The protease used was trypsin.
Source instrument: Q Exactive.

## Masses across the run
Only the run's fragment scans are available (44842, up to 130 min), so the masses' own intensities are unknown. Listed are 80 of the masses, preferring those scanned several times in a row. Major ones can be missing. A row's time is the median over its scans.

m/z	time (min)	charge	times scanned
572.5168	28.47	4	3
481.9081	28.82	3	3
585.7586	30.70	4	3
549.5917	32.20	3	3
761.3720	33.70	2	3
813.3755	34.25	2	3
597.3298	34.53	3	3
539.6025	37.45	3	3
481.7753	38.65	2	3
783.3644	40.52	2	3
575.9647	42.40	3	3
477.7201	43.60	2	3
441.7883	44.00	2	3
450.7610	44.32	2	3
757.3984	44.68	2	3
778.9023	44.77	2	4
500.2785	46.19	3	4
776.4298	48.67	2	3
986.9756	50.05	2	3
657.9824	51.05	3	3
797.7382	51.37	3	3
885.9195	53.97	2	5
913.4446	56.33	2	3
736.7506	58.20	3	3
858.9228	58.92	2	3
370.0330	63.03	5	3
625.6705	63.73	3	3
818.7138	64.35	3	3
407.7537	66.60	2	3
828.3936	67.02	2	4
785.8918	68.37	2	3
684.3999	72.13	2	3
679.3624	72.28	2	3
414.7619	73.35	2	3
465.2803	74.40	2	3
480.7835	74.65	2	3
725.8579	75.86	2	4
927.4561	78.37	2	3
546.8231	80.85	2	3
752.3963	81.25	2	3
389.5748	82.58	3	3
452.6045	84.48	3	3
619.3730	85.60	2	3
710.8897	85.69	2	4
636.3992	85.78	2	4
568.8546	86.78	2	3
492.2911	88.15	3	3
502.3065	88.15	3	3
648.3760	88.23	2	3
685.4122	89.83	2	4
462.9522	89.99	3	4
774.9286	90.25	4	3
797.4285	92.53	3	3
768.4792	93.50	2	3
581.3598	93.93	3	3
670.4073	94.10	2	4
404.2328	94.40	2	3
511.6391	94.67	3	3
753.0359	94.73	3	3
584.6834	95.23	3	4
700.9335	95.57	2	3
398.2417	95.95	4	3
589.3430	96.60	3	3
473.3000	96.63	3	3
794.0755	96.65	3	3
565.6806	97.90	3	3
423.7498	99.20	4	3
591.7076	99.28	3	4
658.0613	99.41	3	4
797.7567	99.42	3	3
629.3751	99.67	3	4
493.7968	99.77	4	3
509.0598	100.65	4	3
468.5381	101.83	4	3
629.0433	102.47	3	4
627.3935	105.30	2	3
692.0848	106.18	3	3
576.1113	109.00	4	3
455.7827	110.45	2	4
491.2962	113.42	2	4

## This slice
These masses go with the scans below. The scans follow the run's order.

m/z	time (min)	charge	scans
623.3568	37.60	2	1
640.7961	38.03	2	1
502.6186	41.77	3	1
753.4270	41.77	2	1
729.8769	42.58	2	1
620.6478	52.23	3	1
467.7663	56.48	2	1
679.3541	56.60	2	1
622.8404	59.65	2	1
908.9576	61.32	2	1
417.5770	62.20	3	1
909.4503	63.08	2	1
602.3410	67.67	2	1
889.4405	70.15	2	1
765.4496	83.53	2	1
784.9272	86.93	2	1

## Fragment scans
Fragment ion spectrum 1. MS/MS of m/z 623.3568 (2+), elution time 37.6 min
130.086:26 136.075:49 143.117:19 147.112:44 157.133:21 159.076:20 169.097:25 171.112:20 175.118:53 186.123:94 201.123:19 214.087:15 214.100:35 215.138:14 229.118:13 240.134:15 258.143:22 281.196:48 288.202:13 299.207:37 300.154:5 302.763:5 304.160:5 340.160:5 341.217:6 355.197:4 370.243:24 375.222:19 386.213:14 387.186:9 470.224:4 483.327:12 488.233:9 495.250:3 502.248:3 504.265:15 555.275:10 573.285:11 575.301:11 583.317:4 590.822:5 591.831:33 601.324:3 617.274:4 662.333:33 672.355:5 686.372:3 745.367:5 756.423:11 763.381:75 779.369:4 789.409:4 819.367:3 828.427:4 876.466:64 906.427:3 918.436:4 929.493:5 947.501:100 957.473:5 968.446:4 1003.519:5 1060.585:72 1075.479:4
Peptide call: GKLALTSAEVEK (prob. 99%)
Peak assignments:
mz,ion
130.086,y1-NH3
147.112,y1
159.076,internal SA
169.097,b2-NH3
186.123,b2
201.123,internal EV-CO
215.138,internal LT
229.118,internal EV
258.143,y2-H2O
281.196,b3-H2O
299.207,b3
300.154,internal AEV
370.243,b4
375.222,y3
387.186,internal SAEV
483.327,b5
504.265,y4
575.301,y5
662.333,y6
745.367,y7-H2O
763.381,y7
876.466,y8
929.493,y9-H2O
947.501,y9
1060.585,y10

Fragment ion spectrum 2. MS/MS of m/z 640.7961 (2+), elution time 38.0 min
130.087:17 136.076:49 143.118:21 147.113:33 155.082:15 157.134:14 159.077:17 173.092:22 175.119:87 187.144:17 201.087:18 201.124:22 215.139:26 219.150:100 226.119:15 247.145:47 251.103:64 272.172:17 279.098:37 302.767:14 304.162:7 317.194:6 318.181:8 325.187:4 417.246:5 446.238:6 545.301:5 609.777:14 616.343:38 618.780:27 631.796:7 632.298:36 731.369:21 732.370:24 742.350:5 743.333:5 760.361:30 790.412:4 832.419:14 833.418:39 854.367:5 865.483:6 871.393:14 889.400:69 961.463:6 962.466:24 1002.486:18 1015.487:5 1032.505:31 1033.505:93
Peptide call: DYIEQGEEAAR (prob. 90%)
Peak assignments:
mz,ion
136.076,imm. Y
175.119,y1
251.103,a2
279.098,b2
317.194,y3
446.238,y4
632.298,y6
742.350,y7-H2O
743.333,y7-NH3
760.361,y7
871.393,y8-H2O
889.400,y8
1002.486,y9

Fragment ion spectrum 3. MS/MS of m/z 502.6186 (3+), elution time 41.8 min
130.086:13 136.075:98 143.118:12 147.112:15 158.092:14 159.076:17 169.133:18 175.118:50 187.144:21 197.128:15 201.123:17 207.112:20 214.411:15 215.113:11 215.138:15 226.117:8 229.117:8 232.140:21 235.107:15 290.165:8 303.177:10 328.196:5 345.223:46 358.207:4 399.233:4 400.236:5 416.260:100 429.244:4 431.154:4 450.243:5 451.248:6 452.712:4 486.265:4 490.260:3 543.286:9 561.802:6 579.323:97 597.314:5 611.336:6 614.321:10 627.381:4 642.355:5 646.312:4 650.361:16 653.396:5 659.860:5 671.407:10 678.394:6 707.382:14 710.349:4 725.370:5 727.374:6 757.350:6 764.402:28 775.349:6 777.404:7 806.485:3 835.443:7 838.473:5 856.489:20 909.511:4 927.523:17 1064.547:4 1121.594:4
Peptide call: LTVKGTAAGGAYAIGR (prob. 99%)
Peak assignments:
mz,ion
136.075,imm. Y
158.092,y1-NH3
159.076,internal GT
175.118,y1
187.144,a2
197.128,b2-H2O
201.123,internal TV
207.112,internal AY-CO
215.113,y2-NH3
215.138,b2
232.140,y2
235.107,internal AY
290.165,y5++
328.196,y3-NH3
345.223,y3
358.207,internal KGTA
399.233,y4-NH3
400.236,b9++
416.260,y4
579.323,y5
650.361,y6
653.396,b7-H2O
671.407,b7
707.382,y7
764.402,y8
835.443,y9
838.473,b10-H2O
856.489,b10
909.511,b11-H2O
927.523,b11
1064.547,y12

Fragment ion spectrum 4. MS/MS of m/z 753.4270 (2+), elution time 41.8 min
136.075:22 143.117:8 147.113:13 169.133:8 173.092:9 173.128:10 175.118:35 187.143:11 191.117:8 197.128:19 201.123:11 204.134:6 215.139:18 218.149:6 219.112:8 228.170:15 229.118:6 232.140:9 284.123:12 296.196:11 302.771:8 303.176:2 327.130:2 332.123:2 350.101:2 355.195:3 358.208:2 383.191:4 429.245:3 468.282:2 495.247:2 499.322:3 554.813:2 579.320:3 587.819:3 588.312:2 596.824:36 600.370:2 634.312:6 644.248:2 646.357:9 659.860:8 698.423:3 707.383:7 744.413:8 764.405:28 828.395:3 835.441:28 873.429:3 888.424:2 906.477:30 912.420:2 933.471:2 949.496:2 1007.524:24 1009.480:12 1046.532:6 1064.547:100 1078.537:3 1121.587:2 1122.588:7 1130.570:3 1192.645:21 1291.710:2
The same neutral mass as scan 3, in a different charge state and at about the same time. Shared peaks include scan 3's b2, y1, y2, y5, y7, y8, y9 and y12.
Peptide call: LTVKGTAAGGAYAIGR (prob. 99%)
Peak assignments:
mz,ion
136.075,imm. Y
173.092,internal TA
173.128,internal TV-CO
175.118,y1
187.143,a2
197.128,b2-H2O
201.123,internal TV
215.139,b2
228.170,internal VK
232.140,y2
296.196,b3-H2O
358.208,internal KGTA
499.322,b5
579.320,y5
587.819,y13-H2O++
588.312,y13-NH3++
596.824,y13++
600.370,b6
646.357,y14++
707.383,y7
744.413,prec-H2O++
764.405,y8
835.441,y9
906.477,y10
1007.524,y11
1046.532,y12-H2O
1064.547,y12
1192.645,y13
1291.710,y14

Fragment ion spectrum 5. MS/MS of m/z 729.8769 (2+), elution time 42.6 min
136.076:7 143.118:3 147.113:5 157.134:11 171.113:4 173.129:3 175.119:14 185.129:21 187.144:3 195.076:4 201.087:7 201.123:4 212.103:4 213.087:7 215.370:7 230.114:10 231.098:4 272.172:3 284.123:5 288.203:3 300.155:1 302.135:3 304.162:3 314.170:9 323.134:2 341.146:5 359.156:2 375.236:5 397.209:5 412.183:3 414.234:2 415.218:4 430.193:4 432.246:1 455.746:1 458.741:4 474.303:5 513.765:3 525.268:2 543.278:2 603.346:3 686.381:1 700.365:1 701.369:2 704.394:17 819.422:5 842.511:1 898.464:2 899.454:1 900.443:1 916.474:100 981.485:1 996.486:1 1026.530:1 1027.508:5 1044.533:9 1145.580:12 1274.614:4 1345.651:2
Peptide call: IAETQPDTEVSLR (prob. 99%)
Peak assignments:
mz,ion
157.134,a2
173.129,internal SL-CO
175.119,y1
185.129,b2
201.087,internal AE
201.123,internal SL
212.103,internal TQ-H2O
213.087,internal PD
230.114,internal TQ
231.098,internal ET
284.123,internal AET-H2O
288.203,y2
302.135,internal AET
314.170,b3
341.146,internal QPD
359.156,internal ETQ
375.236,y3
397.209,b4-H2O
415.218,b4
430.193,internal AETQ
458.741,y8++
474.303,y4
513.765,y9-H2O++
525.268,b5-H2O
543.278,b5
603.346,y5
686.381,y6-H2O
704.394,y6
819.422,y7
898.464,y8-H2O
899.454,y8-NH3
916.474,y8
1026.530,y9-H2O
1027.508,y9-NH3
1044.533,y9
1145.580,y10
1274.614,y11
1345.651,y12

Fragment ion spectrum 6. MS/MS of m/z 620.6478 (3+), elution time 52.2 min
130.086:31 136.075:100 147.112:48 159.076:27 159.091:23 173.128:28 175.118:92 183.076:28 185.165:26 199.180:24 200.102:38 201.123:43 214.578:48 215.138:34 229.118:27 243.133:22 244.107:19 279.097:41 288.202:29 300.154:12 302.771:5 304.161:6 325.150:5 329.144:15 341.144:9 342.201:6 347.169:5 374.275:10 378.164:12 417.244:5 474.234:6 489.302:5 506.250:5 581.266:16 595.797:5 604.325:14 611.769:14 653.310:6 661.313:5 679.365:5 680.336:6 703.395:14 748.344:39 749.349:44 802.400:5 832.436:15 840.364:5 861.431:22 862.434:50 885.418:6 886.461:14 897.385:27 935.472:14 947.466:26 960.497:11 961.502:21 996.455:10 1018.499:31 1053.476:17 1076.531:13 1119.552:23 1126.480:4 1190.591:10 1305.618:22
Peptide call: AQELIDATADEVDDKVK (prob. 99%)
Peak assignments:
mz,ion
130.086,y1-NH3
147.112,y1
183.076,b2-NH3
200.102,b2
300.154,internal IDA
329.144,b3
342.201,internal LID
374.275,y3
474.234,y8++
489.302,y4
595.797,y11++
604.325,y5
653.310,y12++
703.395,y6
832.436,y7
947.466,y8
1018.499,y9
1119.552,y10
1190.591,y11
1305.618,y12

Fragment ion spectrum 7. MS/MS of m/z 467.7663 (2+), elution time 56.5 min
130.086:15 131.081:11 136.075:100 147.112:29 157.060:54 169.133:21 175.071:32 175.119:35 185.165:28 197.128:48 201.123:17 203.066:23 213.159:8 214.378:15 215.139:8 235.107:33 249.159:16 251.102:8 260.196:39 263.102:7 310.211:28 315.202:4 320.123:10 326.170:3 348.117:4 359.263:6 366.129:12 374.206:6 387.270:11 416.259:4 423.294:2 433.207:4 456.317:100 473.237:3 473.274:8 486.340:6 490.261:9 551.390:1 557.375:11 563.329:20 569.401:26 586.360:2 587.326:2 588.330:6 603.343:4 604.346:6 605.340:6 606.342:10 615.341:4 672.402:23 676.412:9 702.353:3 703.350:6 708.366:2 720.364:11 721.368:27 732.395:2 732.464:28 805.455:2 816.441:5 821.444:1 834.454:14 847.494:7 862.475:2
Peptide call: SN(+0.98)YLPVIK (prob. 99%)
Peak assignments:
mz,ion
130.086,y1-NH3
136.075,imm. Y
147.112,y1
169.133,internal PV-CO
175.071,a2
185.165,internal VI-CO
197.128,internal PV
203.066,b2
213.159,internal VI
260.196,y2
310.211,internal LPV
348.117,b3-H2O
359.263,y3
366.129,b3
374.206,internal YLP
423.294,internal LPVI
456.317,y4
473.274,internal YLPV
569.401,y5
732.464,y6
847.494,y7

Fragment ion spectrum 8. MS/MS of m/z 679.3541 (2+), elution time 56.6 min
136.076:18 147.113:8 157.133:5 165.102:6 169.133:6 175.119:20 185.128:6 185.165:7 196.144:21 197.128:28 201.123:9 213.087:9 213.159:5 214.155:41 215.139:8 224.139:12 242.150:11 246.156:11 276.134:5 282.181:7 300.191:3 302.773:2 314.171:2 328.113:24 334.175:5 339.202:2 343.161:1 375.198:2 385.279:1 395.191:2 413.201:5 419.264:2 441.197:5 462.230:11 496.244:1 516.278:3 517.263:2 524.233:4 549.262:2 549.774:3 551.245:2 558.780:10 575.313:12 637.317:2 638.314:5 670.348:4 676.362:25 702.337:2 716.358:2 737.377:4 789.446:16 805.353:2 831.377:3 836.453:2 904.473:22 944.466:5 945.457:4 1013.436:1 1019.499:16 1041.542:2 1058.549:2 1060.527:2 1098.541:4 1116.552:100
Peptide call: QLPDDLTLSEAR (prob. 99%)
Peak assignments:
mz,ion
175.119,y1
197.128,internal LT-H2O
201.123,internal LS
213.087,internal PD
214.155,a2
215.139,internal LT
224.139,b2-H2O
242.150,b2
246.156,y2
328.113,internal PDD
339.202,b3
375.198,y3
441.197,internal LPDD
462.230,y4
549.774,y10-H2O++
551.245,b5-H2O
558.780,y10++
575.313,y5
670.348,prec-H2O++
676.362,y6
789.446,y7
904.473,y8
1019.499,y9
1098.541,y10-H2O
1116.552,y10

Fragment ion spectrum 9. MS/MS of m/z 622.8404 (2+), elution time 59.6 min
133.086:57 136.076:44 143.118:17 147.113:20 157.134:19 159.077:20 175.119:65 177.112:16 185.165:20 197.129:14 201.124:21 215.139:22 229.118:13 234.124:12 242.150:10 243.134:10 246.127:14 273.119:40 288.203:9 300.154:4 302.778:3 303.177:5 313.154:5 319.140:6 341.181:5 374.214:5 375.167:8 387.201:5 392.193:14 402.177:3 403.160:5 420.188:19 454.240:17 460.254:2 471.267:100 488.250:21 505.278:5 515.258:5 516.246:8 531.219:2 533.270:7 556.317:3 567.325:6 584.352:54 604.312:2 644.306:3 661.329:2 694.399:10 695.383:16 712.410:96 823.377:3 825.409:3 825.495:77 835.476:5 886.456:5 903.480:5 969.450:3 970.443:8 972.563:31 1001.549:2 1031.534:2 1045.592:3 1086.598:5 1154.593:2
Peptide call: TGNFLQLPAQR (prob. 99%)
Peak assignments:
mz,ion
159.077,b2
175.119,y1
242.150,internal LQ
273.119,b3
303.177,y2
319.140,internal GNF
374.214,y3
392.193,a4
402.177,b4-H2O
403.160,b4-NH3
420.188,b4
454.240,y4-NH3
471.267,y4
505.278,a5
515.258,b5-H2O
516.246,b5-NH3
533.270,b5
567.325,y5-NH3
584.352,y5
644.306,b6-NH3
661.329,b6
695.383,y6-NH3
712.410,y6
825.495,y7
972.563,y8
1086.598,y9

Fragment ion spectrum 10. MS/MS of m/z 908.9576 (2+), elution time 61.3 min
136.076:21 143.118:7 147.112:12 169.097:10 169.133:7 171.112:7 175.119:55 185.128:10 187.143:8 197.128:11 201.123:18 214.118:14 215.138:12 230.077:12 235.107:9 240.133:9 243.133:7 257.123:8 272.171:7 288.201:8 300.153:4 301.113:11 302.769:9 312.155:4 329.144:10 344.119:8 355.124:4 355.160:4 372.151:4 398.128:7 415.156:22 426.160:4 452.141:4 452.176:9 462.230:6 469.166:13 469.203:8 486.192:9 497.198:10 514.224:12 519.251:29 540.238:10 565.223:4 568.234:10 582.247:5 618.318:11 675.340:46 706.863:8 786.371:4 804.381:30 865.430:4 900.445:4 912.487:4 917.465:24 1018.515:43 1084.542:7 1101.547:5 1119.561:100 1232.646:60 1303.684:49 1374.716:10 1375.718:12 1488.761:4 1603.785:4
Peptide call: VNDNAALTTLEGVGTADR (prob. 99%)
Peak assignments:
mz,ion
175.119,y1
185.128,internal AL
187.143,internal LT-CO
197.128,internal LT-H2O
214.118,b2
215.138,internal LT
230.077,internal ND
243.133,internal LE
257.123,internal NAA
300.153,internal LEG
301.113,internal DNA
329.144,b3
344.119,internal NDN
372.151,internal DNAA
415.156,internal NDNA
426.160,b4-NH3
462.230,y4
497.198,b5-NH3
514.224,b5
519.251,y5
568.234,b6-NH3
618.318,y6
675.340,y7
786.371,y8-H2O
804.381,y8
900.445,b9
917.465,y9
1018.515,y10
1101.547,y11-H2O
1119.561,y11
1232.646,y12
1303.684,y13
1374.716,y14
1375.718,y14 isotope
1488.761,y15
1603.785,y16

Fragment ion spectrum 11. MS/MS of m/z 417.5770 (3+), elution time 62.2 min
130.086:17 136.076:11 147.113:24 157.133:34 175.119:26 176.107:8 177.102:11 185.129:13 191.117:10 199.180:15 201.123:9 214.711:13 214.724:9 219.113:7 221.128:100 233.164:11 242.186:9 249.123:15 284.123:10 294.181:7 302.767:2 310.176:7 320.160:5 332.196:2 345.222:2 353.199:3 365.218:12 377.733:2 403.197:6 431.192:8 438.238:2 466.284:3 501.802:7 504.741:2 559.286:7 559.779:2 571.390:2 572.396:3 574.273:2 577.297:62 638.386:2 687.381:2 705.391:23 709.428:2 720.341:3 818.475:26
Peptide call: TFAIIKPDAFK (prob. 99%)
Peak assignments:
mz,ion
130.086,y1-NH3
147.113,y1
157.133,internal AI-CO
185.129,internal AI
191.117,internal FA-CO
219.113,internal FA
221.128,a2
242.186,internal IK
249.123,b2
284.123,internal PDA
294.181,y2
320.160,b3
332.196,internal FAI
353.199,y6++
365.218,y3
431.192,internal PDAF
466.284,y8++
501.802,y9++
559.286,y5-H2O
577.297,y5
687.381,y6-H2O
705.391,y6
818.475,y7

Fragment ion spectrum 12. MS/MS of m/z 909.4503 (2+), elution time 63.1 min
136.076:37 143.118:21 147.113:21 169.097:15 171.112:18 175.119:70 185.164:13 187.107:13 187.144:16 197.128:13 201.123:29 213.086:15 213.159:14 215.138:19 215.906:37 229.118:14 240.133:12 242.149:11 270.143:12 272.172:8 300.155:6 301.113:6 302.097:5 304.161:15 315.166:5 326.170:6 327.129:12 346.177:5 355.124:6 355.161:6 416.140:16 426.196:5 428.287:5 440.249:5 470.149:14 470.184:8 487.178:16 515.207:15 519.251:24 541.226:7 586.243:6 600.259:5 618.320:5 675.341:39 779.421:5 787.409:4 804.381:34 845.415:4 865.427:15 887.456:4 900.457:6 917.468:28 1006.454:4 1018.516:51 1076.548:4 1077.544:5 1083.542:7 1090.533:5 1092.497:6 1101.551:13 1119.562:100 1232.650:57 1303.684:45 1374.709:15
Against scan 10, this peptide measures about 0.99 Da heavier. The peaks in common include that scan's y7, y8, y9, y10, y11, y12, y13 and y14. Moved by the same mass: that scan's b5 to 515.207.
Peptide call: VN(+0.98)DNAALTTLEGVGTADR (prob. 75%); alternatively VNDN(+0.98)AALTTLEGVGTADR (prob. 15%)
Peak assignments, assuming the first:
mz,ion
175.119,y1
187.107,a2
187.144,internal LT-CO
197.128,internal LT-H2O
215.138,internal LT
300.155,internal LEG
301.113,internal DNA
315.166,internal GVGT
416.140,internal N(+0.98)DNA
515.207,b5
519.251,y5
586.243,b6
618.320,y6
675.341,y7
804.381,y8
917.468,y9
1018.516,y10
1101.551,y11-H2O
1119.562,y11
1232.650,y12
1303.684,y13
1374.709,y14

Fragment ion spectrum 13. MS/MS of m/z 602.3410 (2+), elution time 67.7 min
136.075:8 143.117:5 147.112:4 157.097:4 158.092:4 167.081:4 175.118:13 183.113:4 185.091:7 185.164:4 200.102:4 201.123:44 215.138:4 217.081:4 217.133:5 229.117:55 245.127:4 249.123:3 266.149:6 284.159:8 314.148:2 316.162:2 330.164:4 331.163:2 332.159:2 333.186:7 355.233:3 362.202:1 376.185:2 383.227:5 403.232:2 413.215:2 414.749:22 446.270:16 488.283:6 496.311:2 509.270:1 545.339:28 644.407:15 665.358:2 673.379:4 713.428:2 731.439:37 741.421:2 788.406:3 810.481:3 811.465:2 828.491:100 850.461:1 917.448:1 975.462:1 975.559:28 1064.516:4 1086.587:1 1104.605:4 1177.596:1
Peptide call: VEFPSVVITGR (prob. 99%)
Peak assignments:
mz,ion
157.097,internal PS-CO
158.092,y1-NH3
167.081,internal PS-H2O
175.118,y1
185.091,internal PS
201.123,a2
215.138,internal IT
217.133,internal FP-CO
229.117,b2
245.127,internal FP
266.149,internal PSV-H2O
284.159,internal PSV
314.148,internal FPS-H2O
316.162,y3-NH3
332.159,internal FPS
333.186,y3
376.185,b3
383.227,internal PSVV
414.749,y8++
446.270,y4
488.283,y9++
496.311,internal PSVVI
545.339,y5
644.407,y6
713.428,y7-H2O
731.439,y7
810.481,y8-H2O
811.465,y8-NH3
828.491,y8
975.559,y9
1086.587,y10-H2O
1104.605,y10

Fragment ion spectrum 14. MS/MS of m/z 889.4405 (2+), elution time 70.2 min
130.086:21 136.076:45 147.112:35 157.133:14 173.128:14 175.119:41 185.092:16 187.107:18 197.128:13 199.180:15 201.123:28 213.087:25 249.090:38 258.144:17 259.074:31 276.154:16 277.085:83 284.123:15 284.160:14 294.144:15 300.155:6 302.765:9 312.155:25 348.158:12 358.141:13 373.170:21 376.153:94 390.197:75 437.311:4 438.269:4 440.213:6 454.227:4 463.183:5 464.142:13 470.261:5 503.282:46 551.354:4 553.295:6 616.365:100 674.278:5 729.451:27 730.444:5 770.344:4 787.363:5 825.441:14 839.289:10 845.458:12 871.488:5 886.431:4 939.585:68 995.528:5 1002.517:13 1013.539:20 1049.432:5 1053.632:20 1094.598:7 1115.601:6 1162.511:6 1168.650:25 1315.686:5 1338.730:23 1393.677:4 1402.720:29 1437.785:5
Peptide call: M(+15.99)EVSM(+15.99)DNPLILINEK (prob. 99%)
Peak assignments:
mz,ion
130.086,y1-NH3
147.112,y1
187.107,internal VS
213.087,b2-CH4SO
249.090,a2
258.144,y2-H2O
259.074,b2-H2O
276.154,y2
277.085,b2
312.155,b3-CH4SO
348.158,a3
358.141,b3-H2O
373.170,y3-NH3
376.153,b3
390.197,y3
437.311,internal PLIL
438.269,internal NPLI
440.213,internal DNPL
463.183,b4
464.142,internal SM(+15.99)DN
470.261,internal LINE
503.282,y4
616.365,y5
729.451,y6
839.289,b7
939.585,y8
1049.432,b9
1053.632,y9
1162.511,b10
1168.650,y10
1315.686,y11
1338.730,y12-CH4SO
1402.720,y12
1437.785,y13-CH4SO

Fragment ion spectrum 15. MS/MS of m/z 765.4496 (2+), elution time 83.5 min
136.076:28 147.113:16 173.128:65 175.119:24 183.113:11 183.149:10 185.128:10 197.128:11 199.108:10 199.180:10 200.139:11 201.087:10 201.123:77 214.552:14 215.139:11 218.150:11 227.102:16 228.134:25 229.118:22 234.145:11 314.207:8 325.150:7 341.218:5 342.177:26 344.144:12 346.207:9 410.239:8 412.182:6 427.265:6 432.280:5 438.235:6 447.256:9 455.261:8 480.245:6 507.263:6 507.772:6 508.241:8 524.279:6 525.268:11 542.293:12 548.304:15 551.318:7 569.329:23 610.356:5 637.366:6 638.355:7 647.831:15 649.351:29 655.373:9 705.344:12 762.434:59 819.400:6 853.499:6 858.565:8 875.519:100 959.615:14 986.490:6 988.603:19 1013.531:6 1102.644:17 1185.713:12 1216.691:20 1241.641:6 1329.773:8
Peptide call: SILNNIILTTTGAAK (prob. 99%)
Peak assignments:
mz,ion
147.113,y1
173.128,a2
183.113,b2-H2O
197.128,internal LT-H2O
200.139,y2-H2O
201.123,b2
215.139,internal LT
218.150,y2
228.134,internal LN
314.207,b3
341.218,internal ILN
342.177,internal LNN
346.207,y4
410.239,b4-H2O
447.256,y5
455.261,internal ILNN
524.279,b5-H2O
525.268,b5-NH3
542.293,b5
548.304,y6
637.366,b6-H2O
638.355,b6-NH3
649.351,y7
655.373,b6
762.434,y8
875.519,y9
988.603,y10
1102.644,y11
1216.691,y12
1329.773,y13

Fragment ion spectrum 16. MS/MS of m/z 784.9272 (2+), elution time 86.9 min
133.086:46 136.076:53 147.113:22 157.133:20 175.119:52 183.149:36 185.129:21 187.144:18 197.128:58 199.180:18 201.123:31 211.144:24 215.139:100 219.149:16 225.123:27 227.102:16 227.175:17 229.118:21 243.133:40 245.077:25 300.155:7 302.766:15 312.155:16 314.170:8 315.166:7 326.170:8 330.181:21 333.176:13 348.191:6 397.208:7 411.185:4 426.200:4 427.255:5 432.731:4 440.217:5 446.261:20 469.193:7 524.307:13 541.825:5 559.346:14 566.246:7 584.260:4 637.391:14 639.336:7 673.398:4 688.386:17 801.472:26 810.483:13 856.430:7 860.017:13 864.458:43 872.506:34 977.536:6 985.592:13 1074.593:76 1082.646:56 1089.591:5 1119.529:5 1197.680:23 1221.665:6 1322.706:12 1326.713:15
Peptide call: EIEDPLAIEILEGK (prob. 99%)
Peak assignments:
mz,ion
147.113,y1
215.139,a2
225.123,b2-H2O
243.133,b2
300.155,internal LEG
314.170,internal AIE
315.166,y3-H2O
326.170,internal DPL
333.176,y3
397.208,internal DPLA
427.255,internal LAIE
446.261,y4
469.193,b4-H2O
524.307,internal PLAIE
541.825,y10++
559.346,y5
566.246,b5-H2O
584.260,b5
637.391,internal PLAIEI
688.386,y6
801.472,y7
872.506,y8
985.592,y9
1082.646,y10
1197.680,y11
1326.713,y12

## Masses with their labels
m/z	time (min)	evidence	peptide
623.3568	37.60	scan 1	GKLALTSAEVEK
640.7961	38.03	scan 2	DYIEQGEEAAR
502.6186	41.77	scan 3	LTVKGTAAGGAYAIGR
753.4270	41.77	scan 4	LTVKGTAAGGAYAIGR
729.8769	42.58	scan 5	IAETQPDTEVSLR
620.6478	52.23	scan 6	AQELIDATADEVDDKVK
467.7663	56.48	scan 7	SN(+0.98)YLPVIK
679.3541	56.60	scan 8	QLPDDLTLSEAR
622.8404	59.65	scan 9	TGNFLQLPAQR
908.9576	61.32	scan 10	VNDNAALTTLEGVGTADR
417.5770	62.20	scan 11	TFAIIKPDAFK
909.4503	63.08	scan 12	VN(+0.98)DNAALTTLEGVGTADR (uncertain)
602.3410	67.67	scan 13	VEFPSVVITGR
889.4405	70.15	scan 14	M(+15.99)EVSM(+15.99)DNPLILINEK
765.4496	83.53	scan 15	SILNNIILTTTGAAK
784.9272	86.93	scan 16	EIEDPLAIEILEGK